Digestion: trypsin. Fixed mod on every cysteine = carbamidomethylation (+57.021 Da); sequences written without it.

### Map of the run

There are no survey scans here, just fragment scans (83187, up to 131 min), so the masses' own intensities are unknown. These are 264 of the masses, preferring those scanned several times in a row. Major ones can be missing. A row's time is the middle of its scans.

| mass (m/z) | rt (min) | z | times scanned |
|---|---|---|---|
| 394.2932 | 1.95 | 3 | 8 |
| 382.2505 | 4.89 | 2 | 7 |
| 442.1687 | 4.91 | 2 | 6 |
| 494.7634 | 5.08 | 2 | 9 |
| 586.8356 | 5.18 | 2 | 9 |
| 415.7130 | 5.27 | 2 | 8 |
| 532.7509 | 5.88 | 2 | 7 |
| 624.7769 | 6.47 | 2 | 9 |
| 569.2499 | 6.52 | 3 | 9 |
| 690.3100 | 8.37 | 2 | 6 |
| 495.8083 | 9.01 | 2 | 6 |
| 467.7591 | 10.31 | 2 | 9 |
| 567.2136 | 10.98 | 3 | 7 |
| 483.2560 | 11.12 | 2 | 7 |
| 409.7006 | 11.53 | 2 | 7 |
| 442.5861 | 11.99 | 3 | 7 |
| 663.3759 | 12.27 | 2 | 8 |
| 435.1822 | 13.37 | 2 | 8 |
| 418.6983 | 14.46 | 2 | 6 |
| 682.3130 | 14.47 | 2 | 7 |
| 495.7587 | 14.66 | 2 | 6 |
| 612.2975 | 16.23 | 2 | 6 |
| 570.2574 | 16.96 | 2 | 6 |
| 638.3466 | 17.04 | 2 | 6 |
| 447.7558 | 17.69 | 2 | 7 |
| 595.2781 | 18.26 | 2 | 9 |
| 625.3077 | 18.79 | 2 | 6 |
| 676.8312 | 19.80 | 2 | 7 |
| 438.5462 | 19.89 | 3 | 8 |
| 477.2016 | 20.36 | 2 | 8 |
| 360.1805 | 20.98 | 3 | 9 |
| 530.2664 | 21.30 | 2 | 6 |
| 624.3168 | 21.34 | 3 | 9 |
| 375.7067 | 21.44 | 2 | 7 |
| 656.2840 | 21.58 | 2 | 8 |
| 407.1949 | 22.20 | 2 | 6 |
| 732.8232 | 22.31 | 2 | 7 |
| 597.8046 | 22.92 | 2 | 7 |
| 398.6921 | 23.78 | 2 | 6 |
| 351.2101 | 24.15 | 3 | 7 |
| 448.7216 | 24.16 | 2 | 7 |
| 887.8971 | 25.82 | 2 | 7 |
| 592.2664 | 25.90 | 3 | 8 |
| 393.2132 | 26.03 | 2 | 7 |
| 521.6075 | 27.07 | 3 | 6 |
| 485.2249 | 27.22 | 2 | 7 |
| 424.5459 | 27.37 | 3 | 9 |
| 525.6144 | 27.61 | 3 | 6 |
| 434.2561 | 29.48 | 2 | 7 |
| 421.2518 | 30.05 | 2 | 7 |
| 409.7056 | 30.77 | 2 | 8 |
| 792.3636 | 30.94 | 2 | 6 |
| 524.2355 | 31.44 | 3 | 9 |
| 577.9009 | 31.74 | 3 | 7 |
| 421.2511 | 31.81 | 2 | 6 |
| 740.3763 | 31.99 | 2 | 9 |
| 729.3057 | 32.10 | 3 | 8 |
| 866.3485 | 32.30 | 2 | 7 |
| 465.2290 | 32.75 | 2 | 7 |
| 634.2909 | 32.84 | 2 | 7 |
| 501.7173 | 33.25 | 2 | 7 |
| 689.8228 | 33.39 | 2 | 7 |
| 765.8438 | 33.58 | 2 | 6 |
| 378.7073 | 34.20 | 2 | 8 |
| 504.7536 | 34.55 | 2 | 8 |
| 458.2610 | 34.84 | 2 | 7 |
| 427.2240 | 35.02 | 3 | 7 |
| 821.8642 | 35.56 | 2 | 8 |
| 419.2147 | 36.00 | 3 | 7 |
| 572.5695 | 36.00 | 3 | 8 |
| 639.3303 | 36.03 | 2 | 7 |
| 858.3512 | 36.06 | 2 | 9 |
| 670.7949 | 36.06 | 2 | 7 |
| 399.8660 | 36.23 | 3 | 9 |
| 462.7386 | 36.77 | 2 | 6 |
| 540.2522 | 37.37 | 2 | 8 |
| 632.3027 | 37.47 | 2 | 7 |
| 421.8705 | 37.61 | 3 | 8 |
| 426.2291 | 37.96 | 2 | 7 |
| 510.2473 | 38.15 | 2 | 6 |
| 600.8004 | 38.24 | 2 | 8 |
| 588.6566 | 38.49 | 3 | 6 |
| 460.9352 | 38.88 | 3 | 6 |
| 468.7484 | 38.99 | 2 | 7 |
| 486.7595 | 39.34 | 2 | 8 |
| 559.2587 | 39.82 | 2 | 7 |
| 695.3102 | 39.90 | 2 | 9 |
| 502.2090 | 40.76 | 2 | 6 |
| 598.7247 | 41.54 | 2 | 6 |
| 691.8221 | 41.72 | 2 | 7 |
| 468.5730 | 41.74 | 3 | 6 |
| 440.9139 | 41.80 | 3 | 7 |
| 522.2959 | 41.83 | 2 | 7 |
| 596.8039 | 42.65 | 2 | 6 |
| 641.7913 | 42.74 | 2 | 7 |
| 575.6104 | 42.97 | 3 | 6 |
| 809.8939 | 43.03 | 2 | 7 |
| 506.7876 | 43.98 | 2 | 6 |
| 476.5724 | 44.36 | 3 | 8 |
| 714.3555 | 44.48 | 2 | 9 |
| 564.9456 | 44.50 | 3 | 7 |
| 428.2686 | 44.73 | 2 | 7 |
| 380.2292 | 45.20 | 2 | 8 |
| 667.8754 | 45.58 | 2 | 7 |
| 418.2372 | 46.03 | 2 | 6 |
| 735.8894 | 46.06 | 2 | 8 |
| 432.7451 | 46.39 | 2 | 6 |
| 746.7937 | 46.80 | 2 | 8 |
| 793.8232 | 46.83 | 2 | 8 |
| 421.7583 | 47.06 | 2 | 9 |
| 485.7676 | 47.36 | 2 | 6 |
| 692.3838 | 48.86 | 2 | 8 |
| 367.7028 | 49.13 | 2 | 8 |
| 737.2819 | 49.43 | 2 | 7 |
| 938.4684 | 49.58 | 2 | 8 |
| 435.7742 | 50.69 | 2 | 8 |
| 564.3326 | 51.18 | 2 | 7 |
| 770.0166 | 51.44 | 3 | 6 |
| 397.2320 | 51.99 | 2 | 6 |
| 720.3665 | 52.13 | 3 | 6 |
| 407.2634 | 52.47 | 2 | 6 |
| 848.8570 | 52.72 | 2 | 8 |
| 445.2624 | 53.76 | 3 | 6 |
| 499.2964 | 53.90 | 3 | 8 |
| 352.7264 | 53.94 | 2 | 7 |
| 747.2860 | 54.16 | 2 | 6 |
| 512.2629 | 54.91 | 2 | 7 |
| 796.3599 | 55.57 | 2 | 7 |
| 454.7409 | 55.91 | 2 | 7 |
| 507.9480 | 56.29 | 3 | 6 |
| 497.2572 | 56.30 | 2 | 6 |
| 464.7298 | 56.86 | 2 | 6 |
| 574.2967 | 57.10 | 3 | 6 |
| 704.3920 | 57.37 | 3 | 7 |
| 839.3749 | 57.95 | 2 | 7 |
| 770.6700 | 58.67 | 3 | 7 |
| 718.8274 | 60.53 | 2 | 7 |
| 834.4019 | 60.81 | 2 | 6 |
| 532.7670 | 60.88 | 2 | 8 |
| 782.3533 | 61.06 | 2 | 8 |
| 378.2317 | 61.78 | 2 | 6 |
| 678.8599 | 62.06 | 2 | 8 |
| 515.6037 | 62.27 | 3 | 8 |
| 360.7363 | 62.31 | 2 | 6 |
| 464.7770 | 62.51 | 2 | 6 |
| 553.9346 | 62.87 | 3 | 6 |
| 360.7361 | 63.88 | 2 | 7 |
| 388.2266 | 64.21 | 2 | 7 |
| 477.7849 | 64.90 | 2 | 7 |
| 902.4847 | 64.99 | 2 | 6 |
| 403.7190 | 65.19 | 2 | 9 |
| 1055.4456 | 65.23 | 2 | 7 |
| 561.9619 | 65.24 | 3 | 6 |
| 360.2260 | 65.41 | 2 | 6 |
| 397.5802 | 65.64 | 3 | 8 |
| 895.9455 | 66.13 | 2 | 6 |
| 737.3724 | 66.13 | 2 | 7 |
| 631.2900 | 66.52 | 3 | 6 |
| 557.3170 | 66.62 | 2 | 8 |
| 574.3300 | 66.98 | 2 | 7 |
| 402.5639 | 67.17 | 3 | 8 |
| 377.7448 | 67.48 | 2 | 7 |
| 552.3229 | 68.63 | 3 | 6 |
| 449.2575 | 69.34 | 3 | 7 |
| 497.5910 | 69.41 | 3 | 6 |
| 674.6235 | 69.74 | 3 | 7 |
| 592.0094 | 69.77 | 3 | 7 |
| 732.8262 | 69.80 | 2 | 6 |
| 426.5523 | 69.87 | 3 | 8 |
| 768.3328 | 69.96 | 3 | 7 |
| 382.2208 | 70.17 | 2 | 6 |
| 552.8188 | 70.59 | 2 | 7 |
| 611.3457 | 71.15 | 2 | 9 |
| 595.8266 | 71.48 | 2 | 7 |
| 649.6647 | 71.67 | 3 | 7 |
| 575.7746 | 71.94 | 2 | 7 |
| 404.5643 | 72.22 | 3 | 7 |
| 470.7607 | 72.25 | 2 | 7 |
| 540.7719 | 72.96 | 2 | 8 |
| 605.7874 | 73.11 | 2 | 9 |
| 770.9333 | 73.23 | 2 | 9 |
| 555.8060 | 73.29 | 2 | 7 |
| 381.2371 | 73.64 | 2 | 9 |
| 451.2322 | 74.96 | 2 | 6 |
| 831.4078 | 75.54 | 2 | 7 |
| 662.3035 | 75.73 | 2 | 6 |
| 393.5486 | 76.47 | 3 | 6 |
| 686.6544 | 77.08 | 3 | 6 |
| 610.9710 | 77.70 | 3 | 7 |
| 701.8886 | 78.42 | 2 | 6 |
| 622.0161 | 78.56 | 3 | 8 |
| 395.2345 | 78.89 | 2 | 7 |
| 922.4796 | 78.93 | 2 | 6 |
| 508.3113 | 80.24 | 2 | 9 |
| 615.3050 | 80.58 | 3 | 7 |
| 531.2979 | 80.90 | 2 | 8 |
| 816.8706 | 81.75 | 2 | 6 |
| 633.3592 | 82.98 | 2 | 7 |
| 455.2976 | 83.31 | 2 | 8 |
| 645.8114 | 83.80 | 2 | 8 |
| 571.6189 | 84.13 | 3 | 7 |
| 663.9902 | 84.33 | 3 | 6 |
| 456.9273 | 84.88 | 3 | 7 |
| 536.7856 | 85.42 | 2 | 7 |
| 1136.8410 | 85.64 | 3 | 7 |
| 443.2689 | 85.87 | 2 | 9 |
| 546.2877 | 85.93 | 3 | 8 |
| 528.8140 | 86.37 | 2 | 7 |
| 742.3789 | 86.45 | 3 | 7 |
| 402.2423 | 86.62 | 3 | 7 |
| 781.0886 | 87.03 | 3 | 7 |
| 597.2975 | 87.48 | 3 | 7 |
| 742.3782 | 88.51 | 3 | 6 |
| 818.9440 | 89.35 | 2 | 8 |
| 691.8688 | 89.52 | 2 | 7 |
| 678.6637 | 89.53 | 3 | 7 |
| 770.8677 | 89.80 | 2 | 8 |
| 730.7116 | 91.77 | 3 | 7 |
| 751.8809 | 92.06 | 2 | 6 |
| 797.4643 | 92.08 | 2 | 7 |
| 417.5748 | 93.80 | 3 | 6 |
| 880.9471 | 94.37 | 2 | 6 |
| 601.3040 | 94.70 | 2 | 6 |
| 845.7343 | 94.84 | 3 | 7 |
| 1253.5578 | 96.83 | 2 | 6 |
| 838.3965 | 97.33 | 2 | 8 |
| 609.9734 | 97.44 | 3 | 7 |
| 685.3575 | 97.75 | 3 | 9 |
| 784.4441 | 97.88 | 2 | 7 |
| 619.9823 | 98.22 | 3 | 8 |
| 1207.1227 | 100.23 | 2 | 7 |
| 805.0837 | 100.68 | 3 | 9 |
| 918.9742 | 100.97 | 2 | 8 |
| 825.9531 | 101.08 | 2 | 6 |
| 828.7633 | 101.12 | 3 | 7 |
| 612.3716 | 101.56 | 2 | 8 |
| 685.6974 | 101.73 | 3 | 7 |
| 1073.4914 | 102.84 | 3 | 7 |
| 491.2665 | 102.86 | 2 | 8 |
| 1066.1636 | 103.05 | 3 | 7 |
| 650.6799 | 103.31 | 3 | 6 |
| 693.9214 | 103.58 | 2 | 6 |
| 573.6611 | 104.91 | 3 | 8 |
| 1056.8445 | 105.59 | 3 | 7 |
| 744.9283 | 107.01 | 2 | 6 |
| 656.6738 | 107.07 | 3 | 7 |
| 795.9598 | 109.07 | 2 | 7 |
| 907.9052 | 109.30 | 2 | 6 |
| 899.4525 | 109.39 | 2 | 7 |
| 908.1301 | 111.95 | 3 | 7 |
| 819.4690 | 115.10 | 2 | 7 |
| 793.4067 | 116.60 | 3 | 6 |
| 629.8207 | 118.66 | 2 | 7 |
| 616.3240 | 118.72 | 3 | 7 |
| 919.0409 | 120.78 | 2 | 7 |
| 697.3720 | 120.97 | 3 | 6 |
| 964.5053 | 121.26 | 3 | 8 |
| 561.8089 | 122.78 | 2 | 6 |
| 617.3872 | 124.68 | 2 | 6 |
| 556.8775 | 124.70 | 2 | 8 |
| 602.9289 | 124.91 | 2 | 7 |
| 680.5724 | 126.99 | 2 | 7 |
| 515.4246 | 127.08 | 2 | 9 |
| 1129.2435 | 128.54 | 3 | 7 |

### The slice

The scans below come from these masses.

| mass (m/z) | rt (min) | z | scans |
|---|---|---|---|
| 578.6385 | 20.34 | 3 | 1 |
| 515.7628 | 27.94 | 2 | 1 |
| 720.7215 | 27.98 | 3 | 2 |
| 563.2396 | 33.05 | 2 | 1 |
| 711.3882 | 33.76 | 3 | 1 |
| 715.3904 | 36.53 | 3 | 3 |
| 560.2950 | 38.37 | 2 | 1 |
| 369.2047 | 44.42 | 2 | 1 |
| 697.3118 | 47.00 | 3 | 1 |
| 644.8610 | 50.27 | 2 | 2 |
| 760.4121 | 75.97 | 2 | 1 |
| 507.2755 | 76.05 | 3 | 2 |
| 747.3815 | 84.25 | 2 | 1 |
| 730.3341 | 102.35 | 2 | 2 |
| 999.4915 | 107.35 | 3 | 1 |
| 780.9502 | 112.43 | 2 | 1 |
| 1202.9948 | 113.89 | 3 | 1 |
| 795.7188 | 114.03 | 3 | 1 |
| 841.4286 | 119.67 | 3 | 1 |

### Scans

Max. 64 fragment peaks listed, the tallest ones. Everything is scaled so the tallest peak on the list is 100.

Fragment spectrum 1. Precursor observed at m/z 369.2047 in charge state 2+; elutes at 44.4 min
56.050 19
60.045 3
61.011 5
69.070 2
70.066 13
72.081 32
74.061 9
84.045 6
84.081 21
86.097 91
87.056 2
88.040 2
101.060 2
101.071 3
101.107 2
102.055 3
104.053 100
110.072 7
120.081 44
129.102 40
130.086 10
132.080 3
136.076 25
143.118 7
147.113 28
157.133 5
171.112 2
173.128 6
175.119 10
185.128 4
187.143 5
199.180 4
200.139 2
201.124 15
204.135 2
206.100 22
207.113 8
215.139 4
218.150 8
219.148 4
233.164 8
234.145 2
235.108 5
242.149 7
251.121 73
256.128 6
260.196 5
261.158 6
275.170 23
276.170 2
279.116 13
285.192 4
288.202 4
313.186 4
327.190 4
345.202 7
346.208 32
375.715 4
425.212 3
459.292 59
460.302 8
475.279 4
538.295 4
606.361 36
Labelled peaks:
m/z 147.113: y1 +K
m/z 218.150: y2 +A
m/z 275.170: y3 +G
m/z 346.208: y4 +A
m/z 459.292: y5 +L
m/z 606.361: y6 +F
m/z 279.116: b2 +MF
m/z 129.102: y1-H2O
m/z 130.086: y1-NH3
m/z 200.139: y2-H2O
m/z 201.124: y2-NH3
m/z 251.121: a2
m/z 157.133: int LA-CO
m/z 185.128: int LA
m/z 233.164: int FL-CO
m/z 242.149: int LAG
m/z 261.158: int FL
m/z 313.186: int LAGA
m/z 84.081: K-NH3 immonium
m/z 86.097: L/I immonium
m/z 101.107: K immonium
m/z 104.053: M immonium
m/z 120.081: F immonium
Peptide: MFLAGAK
Estimated confidence: firm, 99%

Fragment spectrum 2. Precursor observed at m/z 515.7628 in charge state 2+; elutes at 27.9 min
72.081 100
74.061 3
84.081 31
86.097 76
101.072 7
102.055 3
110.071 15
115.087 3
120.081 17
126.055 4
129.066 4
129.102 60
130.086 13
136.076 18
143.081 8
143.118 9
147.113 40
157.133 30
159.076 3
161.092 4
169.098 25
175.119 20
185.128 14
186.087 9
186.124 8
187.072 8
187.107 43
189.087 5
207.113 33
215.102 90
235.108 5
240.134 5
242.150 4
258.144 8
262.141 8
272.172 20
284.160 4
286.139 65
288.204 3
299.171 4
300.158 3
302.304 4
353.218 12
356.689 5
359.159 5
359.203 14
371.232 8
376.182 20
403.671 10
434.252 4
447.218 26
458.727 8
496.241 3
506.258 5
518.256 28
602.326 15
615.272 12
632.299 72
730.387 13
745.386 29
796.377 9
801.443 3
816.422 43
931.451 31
Labelled peaks:
m/z 147.113: y1 +K
m/z 262.141: y2 +D
m/z 376.182: y3 +N
m/z 447.218: y4 +A
m/z 518.256: y5 +A
m/z 632.299: y6 +N
m/z 745.386: y7 +L
m/z 816.422: y8 +A
m/z 931.451: y9 +D
m/z 215.102: b2 +VD
m/z 286.139: b3 +A
m/z 129.102: y1-H2O
m/z 130.086: y1-NH3
m/z 359.159: y3-NH3
m/z 615.272: y6-NH3
m/z 496.241: b5-NH3
m/z 187.107: a2
m/z 258.144: a3
m/z 115.087: int AA-CO
m/z 143.081: int AA
m/z 157.133: int AL-CO
m/z 159.076: int DA-CO
m/z 185.128: int AL
m/z 186.087: int NA
m/z 187.072: int DA
m/z 299.171: int ALN
m/z 300.158: int DAL
m/z 72.081: V immonium
m/z 84.081: K-NH3 immonium
m/z 86.097: L/I immonium
Peptide: VDALNAANDK
Estimated confidence: firm, 99%

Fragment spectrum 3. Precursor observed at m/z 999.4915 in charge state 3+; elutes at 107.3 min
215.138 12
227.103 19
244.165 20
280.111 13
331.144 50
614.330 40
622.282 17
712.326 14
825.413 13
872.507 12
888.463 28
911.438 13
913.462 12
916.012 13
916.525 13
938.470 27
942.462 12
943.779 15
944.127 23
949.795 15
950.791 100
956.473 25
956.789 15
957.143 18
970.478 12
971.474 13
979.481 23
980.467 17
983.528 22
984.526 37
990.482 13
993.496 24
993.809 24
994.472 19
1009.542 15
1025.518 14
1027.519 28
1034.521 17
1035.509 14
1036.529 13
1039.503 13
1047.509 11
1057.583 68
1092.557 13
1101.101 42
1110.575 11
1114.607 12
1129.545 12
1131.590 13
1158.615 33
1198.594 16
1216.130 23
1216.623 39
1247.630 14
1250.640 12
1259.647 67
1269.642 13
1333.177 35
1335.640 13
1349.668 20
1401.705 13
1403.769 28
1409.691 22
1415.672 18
Labelled peaks:
m/z 244.165: y2 +PK
m/z 614.330: y5 +PWS
m/z 872.507: y15++
m/z 916.012: y16++ +S
m/z 1057.583: y18++ +PW
m/z 1101.101: y19++ +S
m/z 1158.615: y20++ +D
m/z 1216.130: y21++ +D
m/z 1259.647: y22++ +S
m/z 1333.177: y23++ +F
m/z 942.462: y24+++ +C
m/z 331.144: b3 +LGC
m/z 1250.640: y22-H2O++
m/z 993.496: precursor-NH3+++
m/z 1216.623: y21++ isotope
Peptide: LGCFSDDSPWSGITERPLHILPWSPK at M+1
Estimated confidence: good, 90%

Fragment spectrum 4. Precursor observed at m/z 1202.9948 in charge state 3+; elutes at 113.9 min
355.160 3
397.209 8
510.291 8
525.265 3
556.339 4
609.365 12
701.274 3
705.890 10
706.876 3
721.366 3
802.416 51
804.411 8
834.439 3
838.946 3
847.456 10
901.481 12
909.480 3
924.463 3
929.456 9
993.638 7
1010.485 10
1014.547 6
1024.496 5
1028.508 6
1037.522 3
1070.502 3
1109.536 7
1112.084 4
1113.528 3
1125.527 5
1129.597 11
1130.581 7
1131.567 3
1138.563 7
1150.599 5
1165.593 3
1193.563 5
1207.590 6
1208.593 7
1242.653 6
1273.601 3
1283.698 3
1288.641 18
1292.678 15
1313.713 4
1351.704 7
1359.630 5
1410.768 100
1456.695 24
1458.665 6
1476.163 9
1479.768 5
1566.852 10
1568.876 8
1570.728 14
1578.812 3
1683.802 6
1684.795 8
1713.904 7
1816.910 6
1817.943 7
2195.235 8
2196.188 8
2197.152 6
Labelled peaks:
m/z 802.416: y7
m/z 901.481: y8 +V
m/z 1129.597: y10 +DI
m/z 1313.713: y12 +AI
m/z 1410.768: y13 +P
m/z 705.890: y13++
m/z 1566.852: y15 +GV
m/z 1713.904: y16 +F
m/z 556.339: b5
m/z 993.638: b9
m/z 847.456: b15++
m/z 2195.235: b20
m/z 609.365: b11-H2O++
m/z 838.946: b15-NH3++
m/z 397.209: int PAID
m/z 510.291: int PAIDI
Peptide: LVETLKPLVQNDEVDVVFGVPAIDIVPVVEACK at M+2
Estimated confidence: good, 90%

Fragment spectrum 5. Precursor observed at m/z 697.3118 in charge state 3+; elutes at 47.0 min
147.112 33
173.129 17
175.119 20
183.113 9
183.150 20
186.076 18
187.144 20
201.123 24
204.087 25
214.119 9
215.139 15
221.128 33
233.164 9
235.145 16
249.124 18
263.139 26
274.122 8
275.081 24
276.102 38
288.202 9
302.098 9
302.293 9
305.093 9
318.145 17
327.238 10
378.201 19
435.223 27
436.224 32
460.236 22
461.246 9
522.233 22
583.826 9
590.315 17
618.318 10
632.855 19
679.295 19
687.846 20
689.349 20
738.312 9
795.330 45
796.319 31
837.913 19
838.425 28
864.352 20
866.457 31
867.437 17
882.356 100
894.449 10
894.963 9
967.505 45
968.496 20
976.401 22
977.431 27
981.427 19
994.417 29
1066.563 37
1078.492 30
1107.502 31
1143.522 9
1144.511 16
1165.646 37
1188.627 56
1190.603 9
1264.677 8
Labelled peaks:
m/z 147.112: y1 +K
m/z 522.233: y5
m/z 738.312: y7 +TD
m/z 795.330: y8 +G
m/z 882.356: y9 +S
m/z 981.427: y10 +V
m/z 796.319: b6
m/z 994.417: b8 +PT
m/z 1107.502: b9 +L
m/z 864.352: y9-H2O
m/z 976.401: b8-H2O
m/z 275.081: int GCG
Peptide: FKDM(+15.99)EEPTLVSGTDGCGTK at M+2
Estimated confidence: good, 90%

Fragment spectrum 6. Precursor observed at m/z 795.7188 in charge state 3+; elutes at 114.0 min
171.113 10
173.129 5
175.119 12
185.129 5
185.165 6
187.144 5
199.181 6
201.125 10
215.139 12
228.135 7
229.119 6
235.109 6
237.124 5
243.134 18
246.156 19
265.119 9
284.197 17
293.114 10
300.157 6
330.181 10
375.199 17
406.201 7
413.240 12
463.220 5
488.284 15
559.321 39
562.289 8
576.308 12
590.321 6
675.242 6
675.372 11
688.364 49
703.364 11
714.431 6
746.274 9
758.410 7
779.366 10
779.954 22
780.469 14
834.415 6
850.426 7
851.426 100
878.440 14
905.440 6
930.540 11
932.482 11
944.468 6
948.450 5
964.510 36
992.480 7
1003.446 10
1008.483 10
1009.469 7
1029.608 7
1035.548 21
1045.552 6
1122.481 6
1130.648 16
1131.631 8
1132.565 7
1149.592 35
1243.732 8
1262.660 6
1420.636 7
Labelled peaks: no ion series assigned
Peptide: unassigned

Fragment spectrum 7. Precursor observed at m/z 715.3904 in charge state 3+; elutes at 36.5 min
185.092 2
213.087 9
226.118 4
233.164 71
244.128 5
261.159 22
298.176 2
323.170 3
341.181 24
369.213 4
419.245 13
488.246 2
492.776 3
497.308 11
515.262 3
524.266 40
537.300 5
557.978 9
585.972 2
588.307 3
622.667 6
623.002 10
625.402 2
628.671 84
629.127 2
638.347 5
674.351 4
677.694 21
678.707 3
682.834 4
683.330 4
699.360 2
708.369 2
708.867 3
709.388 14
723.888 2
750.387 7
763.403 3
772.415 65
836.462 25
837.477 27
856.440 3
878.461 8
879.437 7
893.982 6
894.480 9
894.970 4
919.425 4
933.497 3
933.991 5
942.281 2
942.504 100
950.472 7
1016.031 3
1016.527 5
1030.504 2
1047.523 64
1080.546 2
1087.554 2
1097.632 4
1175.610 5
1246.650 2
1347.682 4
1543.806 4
Labelled peaks:
m/z 750.387: y7
m/z 879.437: y8 +E
m/z 950.472: y9 +A
m/z 1047.523: y10 +P
m/z 524.266: y10++
m/z 1175.610: y11 +K
m/z 588.307: y11++
m/z 1246.650: y12 +A
m/z 1347.682: y13 +T
m/z 674.351: y13++
m/z 723.888: y14++ +V
m/z 1543.806: y15 +P
m/z 772.415: y15++
m/z 836.462: y16++ +K
m/z 893.982: y17++ +D
m/z 942.504: y18++ +P
m/z 628.671: y18+++
m/z 1016.031: y19++ +F
m/z 677.694: y19+++
m/z 261.159: b2 +IF
m/z 1097.632: b10
m/z 1030.504: y10-NH3
m/z 515.262: y10-H2O++
m/z 763.403: y15-H2O++
m/z 933.497: y18-H2O++
m/z 933.991: y18-NH3++
m/z 341.181: b6-NH3++
m/z 233.164: a2
m/z 709.388: precursor-H2O+++
m/z 185.092: int PD-CO
m/z 213.087: int PD
m/z 244.128: int DK
m/z 298.176: int PVT
m/z 369.213: int PVTA
m/z 488.246: int FPDK
m/z 497.308: int PVTAK
m/z 537.300: int PDKPV
m/z 638.347: int PDKPVT
m/z 894.480: y17++ isotope
m/z 1016.527: y19++ isotope
Peptide: IFPDKPVTAKPAETR(+14.02)MGSGK
Estimated confidence: fair, 75%
Close rivals: IFPDKPVTAKPAE(+14.02)TRMGSGK [speculative, 5%]

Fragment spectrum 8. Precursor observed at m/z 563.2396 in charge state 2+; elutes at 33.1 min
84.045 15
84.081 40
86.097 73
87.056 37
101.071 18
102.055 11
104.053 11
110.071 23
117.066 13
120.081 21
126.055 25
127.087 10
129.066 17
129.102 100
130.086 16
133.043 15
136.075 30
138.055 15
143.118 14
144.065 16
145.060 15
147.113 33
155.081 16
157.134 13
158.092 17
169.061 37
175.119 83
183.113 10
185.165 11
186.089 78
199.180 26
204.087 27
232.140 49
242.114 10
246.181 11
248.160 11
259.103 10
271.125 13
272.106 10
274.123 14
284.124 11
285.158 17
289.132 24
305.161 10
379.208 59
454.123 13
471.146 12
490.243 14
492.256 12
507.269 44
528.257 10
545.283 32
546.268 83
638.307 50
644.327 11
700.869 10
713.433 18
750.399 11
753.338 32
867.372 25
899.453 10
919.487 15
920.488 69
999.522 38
Labelled peaks:
m/z 175.119: y1 +R
m/z 232.140: y2 +G
m/z 379.208: y3 +F
m/z 507.269: y4 +Q
m/z 638.307: y5 +M
m/z 753.338: y6 +D
m/z 867.372: y7 +N
m/z 145.060: b2 +SG
m/z 259.103: b3 +N
m/z 158.092: y1-NH3
m/z 490.243: y4-NH3
m/z 471.146: b5-NH3
m/z 117.066: a2
m/z 84.045: Q-NH3 immonium
m/z 87.056: N immonium
m/z 101.071: Q immonium
m/z 104.053: M immonium
m/z 120.081: F immonium
Peptide: SGNNDMQFGR
Estimated confidence: firm, 99%

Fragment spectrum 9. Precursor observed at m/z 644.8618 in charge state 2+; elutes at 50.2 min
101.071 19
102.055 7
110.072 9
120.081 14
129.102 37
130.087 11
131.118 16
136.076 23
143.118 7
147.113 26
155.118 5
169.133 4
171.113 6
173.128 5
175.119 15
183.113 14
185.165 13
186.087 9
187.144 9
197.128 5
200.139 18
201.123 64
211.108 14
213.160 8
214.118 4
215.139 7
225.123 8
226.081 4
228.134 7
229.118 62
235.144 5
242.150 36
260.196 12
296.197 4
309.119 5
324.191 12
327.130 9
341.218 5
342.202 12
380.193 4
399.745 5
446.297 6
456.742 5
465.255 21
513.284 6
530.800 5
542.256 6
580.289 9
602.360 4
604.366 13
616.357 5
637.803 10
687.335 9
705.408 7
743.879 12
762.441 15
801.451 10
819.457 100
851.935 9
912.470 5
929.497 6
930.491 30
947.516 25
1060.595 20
Labelled peaks:
m/z 147.113: y1 +K
m/z 260.196: y2 +I
m/z 446.297: y4 +SV
m/z 604.366: y6 +GT
m/z 705.408: y7 +T
m/z 762.441: y8 +G
m/z 819.457: y9 +G
m/z 947.516: y10 +Q
m/z 1060.595: y11 +L
m/z 530.800: y11++
m/z 229.118: b2 +EV
m/z 342.202: b3 +L
m/z 129.102: y1-H2O
m/z 130.087: y1-NH3
m/z 801.451: y9-H2O
m/z 929.497: y10-H2O
m/z 930.491: y10-NH3
m/z 465.255: y10-H2O++
m/z 211.108: b2-H2O
m/z 324.191: b3-H2O
m/z 102.055: a1
m/z 201.123: a2
m/z 185.165: int VL-CO
m/z 186.087: int QG
m/z 213.160: int VL
m/z 242.150: int LQ
m/z 341.218: int VLQ
m/z 101.071: Q immonium
Peptide: EVLQGGTGTSVIK
Estimated confidence: firm, 99%

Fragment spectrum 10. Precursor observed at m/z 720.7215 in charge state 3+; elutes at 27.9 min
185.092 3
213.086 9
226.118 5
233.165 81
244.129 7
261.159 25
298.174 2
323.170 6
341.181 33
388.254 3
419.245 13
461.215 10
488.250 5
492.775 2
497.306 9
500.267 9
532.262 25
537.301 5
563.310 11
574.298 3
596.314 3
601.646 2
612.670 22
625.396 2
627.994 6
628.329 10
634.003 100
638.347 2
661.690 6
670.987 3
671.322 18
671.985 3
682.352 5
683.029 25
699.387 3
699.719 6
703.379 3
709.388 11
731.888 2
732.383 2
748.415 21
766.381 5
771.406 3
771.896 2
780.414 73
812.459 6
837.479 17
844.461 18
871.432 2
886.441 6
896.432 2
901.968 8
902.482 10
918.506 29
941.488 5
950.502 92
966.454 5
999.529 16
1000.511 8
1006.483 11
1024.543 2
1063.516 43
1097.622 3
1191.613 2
Labelled peaks:
m/z 766.381: y7
m/z 966.454: y9 +AE
m/z 1063.516: y10 +P
m/z 532.262: y10++
m/z 1191.613: y11 +K
m/z 596.314: y11++
m/z 682.352: y13++ +TA
m/z 731.888: y14++ +V
m/z 780.414: y15++ +P
m/z 844.461: y16++ +K
m/z 901.968: y17++ +D
m/z 950.502: y18++ +P
m/z 634.003: y18+++
m/z 683.029: y19+++ +F
m/z 261.159: b2 +IF
m/z 1097.622: b10
m/z 748.415: b14++
m/z 500.267: y10-CH4SO++
m/z 771.406: y15-H2O++
m/z 771.896: y15-NH3++
m/z 812.459: y16-CH4SO++
m/z 918.506: y18-CH4SO++
m/z 941.488: y18-H2O++
m/z 341.181: b6-NH3++
m/z 233.165: a2
m/z 699.387: precursor-CH4SO+++
m/z 185.092: int PD-CO
m/z 213.086: int PD
m/z 244.129: int DK
m/z 298.174: int PVT
m/z 488.250: int FPDK
m/z 497.306: int PVTAK
m/z 537.301: int PDKPV
m/z 638.347: int PDKPVT
m/z 699.719: precursor-CH4SO+++ isotope
m/z 732.383: y14++ isotope
Peptide: IFPDKPVTAKPAETR(+14.02)M(+15.99)GSGK
Estimated confidence: fair, 70%
Close rivals: IFPDKPVTAKPAETRM(+15.99)GSGK(+14.02) [speculative, 10%]

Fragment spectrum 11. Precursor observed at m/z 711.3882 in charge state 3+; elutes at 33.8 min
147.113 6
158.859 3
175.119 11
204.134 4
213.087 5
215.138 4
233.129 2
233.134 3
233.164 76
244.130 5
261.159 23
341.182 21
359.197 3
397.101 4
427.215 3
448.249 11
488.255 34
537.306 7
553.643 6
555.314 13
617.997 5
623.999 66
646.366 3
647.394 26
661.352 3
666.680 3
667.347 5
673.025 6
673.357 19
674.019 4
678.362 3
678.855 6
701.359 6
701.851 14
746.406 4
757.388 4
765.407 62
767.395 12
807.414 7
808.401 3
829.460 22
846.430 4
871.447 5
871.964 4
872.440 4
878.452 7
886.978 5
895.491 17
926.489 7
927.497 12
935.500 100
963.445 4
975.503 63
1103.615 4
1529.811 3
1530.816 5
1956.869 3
Labelled peaks:
m/z 147.113: y1 +K
m/z 204.134: y2 +G
m/z 667.347: y13++
m/z 1529.811: y15 +PV
m/z 765.407: y15++
m/z 829.460: y16++ +K
m/z 935.500: y18++ +PD
m/z 623.999: y18+++
m/z 673.025: y19+++ +F
m/z 261.159: b2 +IF
m/z 878.452: y17-NH3++
m/z 926.489: y18-H2O++
m/z 341.182: b6-NH3++
m/z 233.164: a2
m/z 213.087: int PD
m/z 244.130: int DK
m/z 537.306: int PDKPV
m/z 673.357: y19+++ isotope
m/z 1530.816: y15 isotope
Peptide: IFPDKPVTAKPAETRMGSGK at M+2
Estimated confidence: good, 90%

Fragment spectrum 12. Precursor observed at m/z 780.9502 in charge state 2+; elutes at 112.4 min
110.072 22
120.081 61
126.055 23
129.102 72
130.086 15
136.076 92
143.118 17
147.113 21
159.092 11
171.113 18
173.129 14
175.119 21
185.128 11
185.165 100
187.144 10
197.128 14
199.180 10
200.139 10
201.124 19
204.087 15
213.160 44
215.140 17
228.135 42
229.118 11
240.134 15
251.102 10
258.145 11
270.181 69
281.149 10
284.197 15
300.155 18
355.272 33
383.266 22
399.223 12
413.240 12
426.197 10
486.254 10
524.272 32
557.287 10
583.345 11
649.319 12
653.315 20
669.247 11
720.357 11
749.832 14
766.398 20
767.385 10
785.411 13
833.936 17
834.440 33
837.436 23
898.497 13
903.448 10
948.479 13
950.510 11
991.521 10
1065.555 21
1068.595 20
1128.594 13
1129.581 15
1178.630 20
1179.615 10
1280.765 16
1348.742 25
Labelled peaks:
m/z 281.149: y2 +YV
m/z 524.272: y4 +KD
m/z 653.315: y5 +E
m/z 766.398: y6 +L
m/z 837.436: y7 +A
m/z 1065.555: y9 +DL
m/z 1178.630: y10 +L
m/z 1348.742: y12 +GL
m/z 213.160: b2 +LV
m/z 270.181: b3 +G
m/z 383.266: b4 +L
m/z 185.165: a2
m/z 355.272: a4
m/z 284.197: int GLL
m/z 300.155: int DLA
m/z 399.223: int GLLD
m/z 413.240: int LDLA
m/z 486.254: int LEKD
m/z 136.076: Y immonium
Peptide: LVGLLDLALEKDYV
Estimated confidence: firm, 99%

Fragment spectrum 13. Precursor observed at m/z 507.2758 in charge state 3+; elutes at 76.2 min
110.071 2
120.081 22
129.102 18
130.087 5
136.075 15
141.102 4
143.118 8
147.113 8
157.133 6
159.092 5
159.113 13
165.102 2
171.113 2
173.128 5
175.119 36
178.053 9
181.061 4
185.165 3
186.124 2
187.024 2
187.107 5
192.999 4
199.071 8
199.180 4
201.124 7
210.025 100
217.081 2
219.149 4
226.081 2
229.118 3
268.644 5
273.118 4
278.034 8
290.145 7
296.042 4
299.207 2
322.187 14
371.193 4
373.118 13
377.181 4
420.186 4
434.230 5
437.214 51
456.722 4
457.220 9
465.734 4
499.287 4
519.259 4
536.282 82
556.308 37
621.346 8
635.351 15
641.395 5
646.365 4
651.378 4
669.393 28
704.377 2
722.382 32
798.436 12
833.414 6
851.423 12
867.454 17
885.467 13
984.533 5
Labelled peaks:
m/z 175.119: y1 +R
m/z 290.145: y2 +D
m/z 437.214: y3 +F
m/z 536.282: y4 +V
m/z 268.644: y4++
m/z 635.351: y5 +V
m/z 722.382: y6 +S
m/z 851.423: y7 +E
m/z 299.207: b3 +KAV
m/z 499.287: b5 +EA
m/z 556.308: b6 +G
m/z 669.393: b7 +I
m/z 798.436: b8 +E
m/z 885.467: b9 +S
m/z 984.533: b10 +V
m/z 273.118: y2-NH3
m/z 420.186: y3-NH3
m/z 519.259: y4-NH3
m/z 704.377: y6-H2O
m/z 833.414: y7-H2O
m/z 141.102: b3-H2O++
m/z 651.378: b7-H2O
m/z 867.454: b9-H2O
m/z 434.230: b9-H2O++
m/z 641.395: a7
m/z 143.118: int AV-CO
m/z 159.113: int SV-CO
m/z 171.113: int AV
m/z 187.107: int SV
m/z 199.071: int ES-H2O
m/z 201.124: int VE-CO
m/z 217.081: int ES
m/z 229.118: int VE
m/z 371.193: int AVEA
m/z 120.081: F immonium
Peptide: KAVEAGIESVVFDR
Estimated confidence: firm, 99%

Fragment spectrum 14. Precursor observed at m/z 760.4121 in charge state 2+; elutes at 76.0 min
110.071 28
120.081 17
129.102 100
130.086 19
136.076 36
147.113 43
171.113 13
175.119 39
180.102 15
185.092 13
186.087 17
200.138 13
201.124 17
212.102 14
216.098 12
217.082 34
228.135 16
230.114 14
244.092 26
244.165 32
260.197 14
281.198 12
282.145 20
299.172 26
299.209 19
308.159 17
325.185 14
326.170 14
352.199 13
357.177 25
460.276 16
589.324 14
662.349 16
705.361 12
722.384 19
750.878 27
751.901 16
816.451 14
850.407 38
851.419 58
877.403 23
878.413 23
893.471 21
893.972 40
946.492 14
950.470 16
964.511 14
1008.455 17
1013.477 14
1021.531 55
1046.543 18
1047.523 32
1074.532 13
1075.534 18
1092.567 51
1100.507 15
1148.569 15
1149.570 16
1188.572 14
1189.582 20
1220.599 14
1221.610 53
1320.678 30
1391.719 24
The same neutral mass as scan 13, in a different charge state and at about the same time. Shared peaks include scan 13's b3, y1, y6 and y7.
Labelled peaks:
m/z 175.119: y1 +R
m/z 722.384: y6
m/z 851.419: y7 +E
m/z 964.511: y8 +I
m/z 1021.531: y9 +G
m/z 1092.567: y10 +A
m/z 1221.610: y11 +E
m/z 1320.678: y12 +V
m/z 1391.719: y13 +A
m/z 200.138: b2 +KA
m/z 299.209: b3 +V
m/z 705.361: y6-NH3
m/z 946.492: y8-H2O
m/z 1075.534: y10-NH3
m/z 281.198: b3-H2O
m/z 751.901: precursor-NH3++
m/z 357.177: int VEAG
m/z 120.081: F immonium
Peptide: KAVEAGIESVVFDR
Estimated confidence: firm, 99%
Apparently also in the isolation window: TLHPDNMAAGPASYGMTDTLGR (3+, m/z 759.35): b3 352.199, y6 662.349, y8 850.407, b10 1008.455, y9 1013.477, y10 1100.507

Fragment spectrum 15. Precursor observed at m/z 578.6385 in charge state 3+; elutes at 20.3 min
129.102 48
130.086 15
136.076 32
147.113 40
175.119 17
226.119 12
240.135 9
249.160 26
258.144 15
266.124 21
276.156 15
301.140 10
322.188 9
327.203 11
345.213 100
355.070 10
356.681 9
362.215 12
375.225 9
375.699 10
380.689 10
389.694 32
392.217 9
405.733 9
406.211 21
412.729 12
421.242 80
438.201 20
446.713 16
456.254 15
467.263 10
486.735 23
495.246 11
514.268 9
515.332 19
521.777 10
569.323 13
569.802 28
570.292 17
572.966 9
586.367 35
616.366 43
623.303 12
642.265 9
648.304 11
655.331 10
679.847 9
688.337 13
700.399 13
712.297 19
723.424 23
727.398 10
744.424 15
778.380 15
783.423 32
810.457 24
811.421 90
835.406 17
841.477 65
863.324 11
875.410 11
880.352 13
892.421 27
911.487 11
Labelled peaks:
m/z 147.113: y1 +K
m/z 276.156: y2 +E
m/z 375.225: y3 +V
m/z 616.366: y6 +GAI
m/z 744.424: y7 +Q
m/z 841.477: y8 +P
m/z 421.242: y8++
m/z 266.124: b2 +HQ
m/z 778.380: b7
m/z 389.694: b7++
m/z 892.421: b8 +N
m/z 446.713: b8++
m/z 495.246: b9++ +P
m/z 623.303: b12++ +QGA
m/z 679.847: b13++ +I
m/z 129.102: y1-H2O
m/z 130.086: y1-NH3
m/z 258.144: y2-H2O
m/z 727.398: y7-NH3
m/z 412.729: y8-NH3++
m/z 380.689: b7-H2O++
m/z 875.410: b8-NH3
m/z 438.201: b8-NH3++
m/z 486.735: b9-NH3++
m/z 467.263: int PQGAI
Peptide: HQKPSAENPQGAIVEK at M+1
Estimated confidence: firm, 99%

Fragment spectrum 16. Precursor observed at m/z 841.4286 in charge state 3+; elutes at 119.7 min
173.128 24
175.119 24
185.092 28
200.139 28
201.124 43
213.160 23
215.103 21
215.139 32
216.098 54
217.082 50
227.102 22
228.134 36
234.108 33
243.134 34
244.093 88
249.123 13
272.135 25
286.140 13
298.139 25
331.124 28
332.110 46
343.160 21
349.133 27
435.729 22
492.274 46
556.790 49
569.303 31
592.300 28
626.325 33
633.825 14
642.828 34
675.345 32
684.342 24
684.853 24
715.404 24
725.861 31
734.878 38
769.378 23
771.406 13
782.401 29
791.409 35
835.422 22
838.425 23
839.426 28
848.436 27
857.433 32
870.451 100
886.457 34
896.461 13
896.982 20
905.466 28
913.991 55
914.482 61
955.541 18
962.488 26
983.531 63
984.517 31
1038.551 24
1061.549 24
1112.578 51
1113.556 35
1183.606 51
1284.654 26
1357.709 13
Labelled peaks:
m/z 234.108: y2 +QS
m/z 349.133: y3 +D
m/z 272.135: b2 +DR
m/z 569.303: b5 +PSL
m/z 626.325: b6 +G
m/z 870.451: b8 +PF
m/z 435.729: b8++
m/z 983.531: b9 +L
m/z 492.274: b9++
m/z 1112.578: b10 +E
m/z 556.790: b10++
m/z 1183.606: b11 +A
m/z 592.300: b11++
m/z 1284.654: b12 +T
m/z 642.828: b12++
m/z 857.433: b16++
m/z 913.991: b17++ +L
m/z 216.098: y2-H2O
m/z 217.082: y2-NH3
m/z 331.124: y3-H2O
m/z 332.110: y3-NH3
m/z 791.409: y7-H2O
m/z 633.825: b12-H2O++
m/z 684.342: b13-H2O++
m/z 684.853: b13-NH3++
m/z 734.878: b14-H2O++
m/z 848.436: b16-H2O++
m/z 905.466: b17-NH3++
m/z 955.541: a9
m/z 835.422: precursor-H2O+++
m/z 173.128: int SL-CO
m/z 185.092: int PS
m/z 200.139: int LN-CO
m/z 201.124: int SL
m/z 215.103: int VD
m/z 215.139: int TL
m/z 228.134: int LN
m/z 243.134: int LE
m/z 244.093: int DQ
m/z 249.123: int FT
m/z 343.160: int VDQ
Peptide: DRPSLGPFLEATTTLNLFTVDQS
Estimated confidence: firm, 99%

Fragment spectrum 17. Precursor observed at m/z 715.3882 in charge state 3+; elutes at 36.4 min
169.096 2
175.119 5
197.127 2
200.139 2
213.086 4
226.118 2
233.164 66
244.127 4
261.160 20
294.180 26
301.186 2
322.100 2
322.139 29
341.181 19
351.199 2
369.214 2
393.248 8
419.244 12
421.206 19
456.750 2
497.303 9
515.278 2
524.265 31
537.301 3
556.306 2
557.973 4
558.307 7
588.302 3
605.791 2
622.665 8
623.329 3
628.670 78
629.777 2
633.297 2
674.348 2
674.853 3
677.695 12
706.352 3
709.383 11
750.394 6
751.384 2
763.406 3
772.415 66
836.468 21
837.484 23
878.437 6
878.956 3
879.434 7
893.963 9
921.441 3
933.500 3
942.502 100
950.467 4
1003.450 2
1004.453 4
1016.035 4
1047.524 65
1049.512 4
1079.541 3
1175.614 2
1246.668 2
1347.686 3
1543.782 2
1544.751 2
Labelled peaks:
m/z 750.394: y7
m/z 879.434: y8 +E
m/z 950.467: y9 +A
m/z 1047.524: y10 +P
m/z 524.265: y10++
m/z 1175.614: y11 +K
m/z 1246.668: y12 +A
m/z 1347.686: y13 +T
m/z 674.348: y13++
m/z 772.415: y15++ +PV
m/z 836.468: y16++ +K
m/z 893.963: y17++ +D
m/z 942.502: y18++ +P
m/z 628.670: y18+++
m/z 1016.035: y19++ +F
m/z 677.695: y19+++
m/z 261.160: b2 +IF
m/z 763.406: y15-H2O++
m/z 933.500: y18-H2O++
m/z 341.181: b6-NH3++
m/z 233.164: a2
m/z 709.383: precursor-H2O+++
m/z 169.096: int PA
m/z 197.127: int PV
m/z 200.139: int AK
m/z 213.086: int PD
m/z 244.127: int DK
m/z 301.186: int TAK
m/z 369.214: int PVTA
m/z 497.303: int PVTAK
m/z 537.301: int PDKPV
m/z 674.853: y13++ isotope
Peptide: IFPDKPVTAKPAETR(+14.02)MGSGK
Estimated confidence: tentative, 60%
Close rivals: IFPDKPVTAKPAETRMGSGK(+14.02) [speculative, 10%]

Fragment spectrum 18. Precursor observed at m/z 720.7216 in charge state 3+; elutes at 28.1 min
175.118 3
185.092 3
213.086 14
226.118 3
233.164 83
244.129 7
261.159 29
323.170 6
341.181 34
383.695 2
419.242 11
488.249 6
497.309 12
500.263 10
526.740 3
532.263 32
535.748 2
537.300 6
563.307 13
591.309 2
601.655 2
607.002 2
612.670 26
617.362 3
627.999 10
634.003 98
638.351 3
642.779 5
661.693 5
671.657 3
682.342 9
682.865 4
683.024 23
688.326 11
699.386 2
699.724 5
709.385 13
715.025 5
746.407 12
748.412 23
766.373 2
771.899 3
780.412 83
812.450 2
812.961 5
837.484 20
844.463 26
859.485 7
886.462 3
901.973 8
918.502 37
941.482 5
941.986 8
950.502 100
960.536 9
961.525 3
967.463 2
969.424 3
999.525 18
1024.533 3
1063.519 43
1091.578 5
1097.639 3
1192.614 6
Labelled peaks:
m/z 383.695: y7++
m/z 1063.519: y10 +PAE
m/z 532.263: y10++
m/z 780.412: y15++
m/z 844.463: y16++ +K
m/z 901.973: y17++ +D
m/z 601.655: y17+++
m/z 950.502: y18++ +P
m/z 634.003: y18+++
m/z 683.024: y19+++ +F
m/z 261.159: b2 +IF
m/z 1097.639: b10
m/z 748.412: b14++
m/z 999.525: y10-CH4SO
m/z 500.263: y10-CH4SO++
m/z 771.899: y15-NH3++
m/z 918.502: y18-CH4SO++
m/z 941.482: y18-H2O++
m/z 941.986: y18-NH3++
m/z 341.181: b6-NH3++
m/z 233.164: a2
m/z 699.386: precursor-CH4SO+++
m/z 185.092: int PD-CO
m/z 213.086: int PD
m/z 244.129: int DK
m/z 488.249: int FPDK
m/z 497.309: int PVTAK
m/z 537.300: int PDKPV
m/z 638.351: int PDKPVT
m/z 699.724: precursor-CH4SO+++ isotope
Peptide: IFPDKPVTAKPAETR(+14.02)M(+15.99)GSGK
Estimated confidence: speculative, 35%

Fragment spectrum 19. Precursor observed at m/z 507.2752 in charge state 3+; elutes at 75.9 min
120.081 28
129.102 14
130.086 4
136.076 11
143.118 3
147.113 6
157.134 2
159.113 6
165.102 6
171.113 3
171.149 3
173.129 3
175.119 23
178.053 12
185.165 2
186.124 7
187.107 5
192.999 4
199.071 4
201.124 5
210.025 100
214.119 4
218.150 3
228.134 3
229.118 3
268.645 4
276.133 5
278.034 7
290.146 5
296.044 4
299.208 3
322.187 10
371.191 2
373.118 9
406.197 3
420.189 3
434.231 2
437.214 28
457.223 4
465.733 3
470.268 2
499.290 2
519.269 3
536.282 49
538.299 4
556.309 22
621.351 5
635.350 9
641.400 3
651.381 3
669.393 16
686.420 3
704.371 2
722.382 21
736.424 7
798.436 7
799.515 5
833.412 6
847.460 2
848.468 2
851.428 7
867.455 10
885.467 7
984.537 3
Same precursor as scan 13 and at about the same time. Shared peaks include that scan's y1, y2, y3, y4, y4++, y5, y6 and y7.
Labelled peaks:
m/z 175.119: y1 +R
m/z 290.146: y2 +D
m/z 437.214: y3 +F
m/z 536.282: y4 +V
m/z 268.645: y4++
m/z 635.350: y5 +V
m/z 722.382: y6 +S
m/z 851.428: y7 +E
m/z 299.208: b3 +KAV
m/z 499.290: b5 +EA
m/z 556.309: b6 +G
m/z 669.393: b7 +I
m/z 798.436: b8 +E
m/z 885.467: b9 +S
m/z 984.537: b10 +V
m/z 420.189: y3-NH3
m/z 704.371: y6-H2O
m/z 833.412: y7-H2O
m/z 538.299: b6-H2O
m/z 651.381: b7-H2O
m/z 867.455: b9-H2O
m/z 434.231: b9-H2O++
m/z 641.400: a7
m/z 143.118: int AV-CO
m/z 159.113: int SV-CO
m/z 171.113: int AV
m/z 187.107: int SV
m/z 201.124: int VE-CO
m/z 229.118: int VE
m/z 371.191: int AVEA
m/z 120.081: F immonium
Peptide: KAVEAGIESVVFDR
Estimated confidence: firm, 99%

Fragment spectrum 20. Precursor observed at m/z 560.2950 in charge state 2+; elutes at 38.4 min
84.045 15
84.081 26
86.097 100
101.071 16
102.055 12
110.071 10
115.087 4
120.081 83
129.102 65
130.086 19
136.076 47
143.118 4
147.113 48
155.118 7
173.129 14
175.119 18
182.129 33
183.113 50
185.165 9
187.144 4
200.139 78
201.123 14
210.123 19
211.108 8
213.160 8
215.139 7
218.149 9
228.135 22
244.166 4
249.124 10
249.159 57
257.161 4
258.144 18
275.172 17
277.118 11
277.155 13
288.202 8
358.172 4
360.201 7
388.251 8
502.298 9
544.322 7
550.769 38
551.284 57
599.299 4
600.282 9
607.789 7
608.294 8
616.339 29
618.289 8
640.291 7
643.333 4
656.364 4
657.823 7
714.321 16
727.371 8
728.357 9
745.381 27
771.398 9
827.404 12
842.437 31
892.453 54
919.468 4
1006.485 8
Labelled peaks:
m/z 147.113: y1 +K
m/z 275.172: y2 +Q
m/z 388.251: y3 +L
m/z 502.298: y4 +N
m/z 616.339: y5 +N
m/z 745.381: y6 +E
m/z 892.453: y7 +F
m/z 228.135: b2 +QV
m/z 618.289: b5 +FEN
m/z 129.102: y1-H2O
m/z 130.086: y1-NH3
m/z 257.161: y2-H2O
m/z 258.144: y2-NH3
m/z 727.371: y6-H2O
m/z 728.357: y6-NH3
m/z 210.123: b2-H2O
m/z 211.108: b2-NH3
m/z 358.172: b3-NH3
m/z 600.282: b5-H2O
m/z 714.321: b6-H2O
m/z 827.404: b7-H2O
m/z 101.071: a1
m/z 200.139: a2
m/z 551.284: precursor-H2O++
m/z 249.124: int FE-CO
m/z 277.118: int FE
m/z 84.045: E-H2O immonium
m/z 84.081: K-NH3 immonium
m/z 86.097: L/I immonium
m/z 102.055: E immonium
m/z 120.081: F immonium
Peptide: QVFENNLQK
Estimated confidence: firm, 99%

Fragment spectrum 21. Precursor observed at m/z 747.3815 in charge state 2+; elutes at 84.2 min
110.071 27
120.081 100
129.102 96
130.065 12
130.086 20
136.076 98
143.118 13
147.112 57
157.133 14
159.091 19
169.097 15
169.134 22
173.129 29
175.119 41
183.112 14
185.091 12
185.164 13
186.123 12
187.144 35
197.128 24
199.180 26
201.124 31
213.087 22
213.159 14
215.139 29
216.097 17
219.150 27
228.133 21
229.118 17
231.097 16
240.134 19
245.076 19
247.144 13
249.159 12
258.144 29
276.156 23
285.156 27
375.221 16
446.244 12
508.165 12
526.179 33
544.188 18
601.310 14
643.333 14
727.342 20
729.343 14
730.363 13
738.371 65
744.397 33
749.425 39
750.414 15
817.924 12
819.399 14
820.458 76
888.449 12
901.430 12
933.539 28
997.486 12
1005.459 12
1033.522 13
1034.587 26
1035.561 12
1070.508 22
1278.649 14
Labelled peaks:
m/z 147.112: y1 +K
m/z 276.156: y2 +E
m/z 375.221: y3 +V
m/z 749.425: y7
m/z 820.458: y8 +A
m/z 933.539: y9 +I
m/z 1034.587: y10 +T
m/z 1278.649: y12 +DE
m/z 216.097: b2 +QS
m/z 129.102: y1-H2O
m/z 130.086: y1-NH3
m/z 258.144: y2-H2O
m/z 544.188: b5-NH3
m/z 738.371: precursor-H2O++
m/z 120.081: F immonium
Peptide: QSDETIAGGFLVEK
Estimated confidence: firm, 99%

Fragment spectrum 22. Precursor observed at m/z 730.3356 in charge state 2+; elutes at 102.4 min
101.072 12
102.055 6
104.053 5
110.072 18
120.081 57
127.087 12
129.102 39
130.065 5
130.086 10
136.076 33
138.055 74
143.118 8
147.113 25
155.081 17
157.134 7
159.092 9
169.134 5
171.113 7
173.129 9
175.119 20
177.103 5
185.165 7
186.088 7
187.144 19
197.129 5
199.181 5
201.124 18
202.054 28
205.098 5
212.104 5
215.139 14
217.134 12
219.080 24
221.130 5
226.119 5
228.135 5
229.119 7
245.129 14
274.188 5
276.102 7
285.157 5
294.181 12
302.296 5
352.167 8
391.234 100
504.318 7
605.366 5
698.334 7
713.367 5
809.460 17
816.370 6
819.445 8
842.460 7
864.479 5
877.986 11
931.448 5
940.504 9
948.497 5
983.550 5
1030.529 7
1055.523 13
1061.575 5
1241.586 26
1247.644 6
Labelled peaks:
m/z 147.113: y1 +K
m/z 294.181: y2 +F
m/z 391.234: y3 +P
m/z 504.318: y4 +L
m/z 605.366: y5 +T
m/z 809.460: y7 +GF
m/z 940.504: y8 +M
m/z 1055.523: y9 +D
m/z 1241.586: y11 +AD
m/z 219.080: b2 +SM
m/z 129.102: y1-H2O
m/z 130.086: y1-NH3
m/z 104.053: M immonium
m/z 120.081: F immonium
Peptide: SMADDMGFTLPFK
Estimated confidence: firm, 99%

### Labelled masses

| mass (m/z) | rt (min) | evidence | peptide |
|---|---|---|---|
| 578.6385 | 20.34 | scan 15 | HQKPSAENPQGAIVEK at M+1 |
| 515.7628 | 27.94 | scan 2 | VDALNAANDK |
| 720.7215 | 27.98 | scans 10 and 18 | IFPDKPVTAKPAETR(+14.02)M(+15.99)GSGK (uncertain) |
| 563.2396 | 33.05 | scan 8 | SGNNDMQFGR |
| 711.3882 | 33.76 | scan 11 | IFPDKPVTAKPAETRMGSGK at M+2 |
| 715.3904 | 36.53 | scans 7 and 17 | IFPDKPVTAKPAETR(+14.02)MGSGK (uncertain) |
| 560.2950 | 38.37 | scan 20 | QVFENNLQK |
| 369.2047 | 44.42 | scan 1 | MFLAGAK |
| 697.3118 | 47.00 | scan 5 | FKDM(+15.99)EEPTLVSGTDGCGTK at M+2 |
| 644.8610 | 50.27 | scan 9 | EVLQGGTGTSVIK |
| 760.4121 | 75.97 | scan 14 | KAVEAGIESVVFDR |
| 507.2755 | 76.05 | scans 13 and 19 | KAVEAGIESVVFDR |
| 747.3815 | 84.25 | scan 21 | QSDETIAGGFLVEK |
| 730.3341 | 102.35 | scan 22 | SMADDMGFTLPFK |
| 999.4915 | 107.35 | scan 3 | LGCFSDDSPWSGITERPLHILPWSPK at M+1 |
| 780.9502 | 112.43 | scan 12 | LVGLLDLALEKDYV |
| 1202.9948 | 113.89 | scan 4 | LVETLKPLVQNDEVDVVFGVPAIDIVPVVEACK at M+2 |
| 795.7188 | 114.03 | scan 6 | unassigned |
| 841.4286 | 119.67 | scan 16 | DRPSLGPFLEATTTLNLFTVDQS |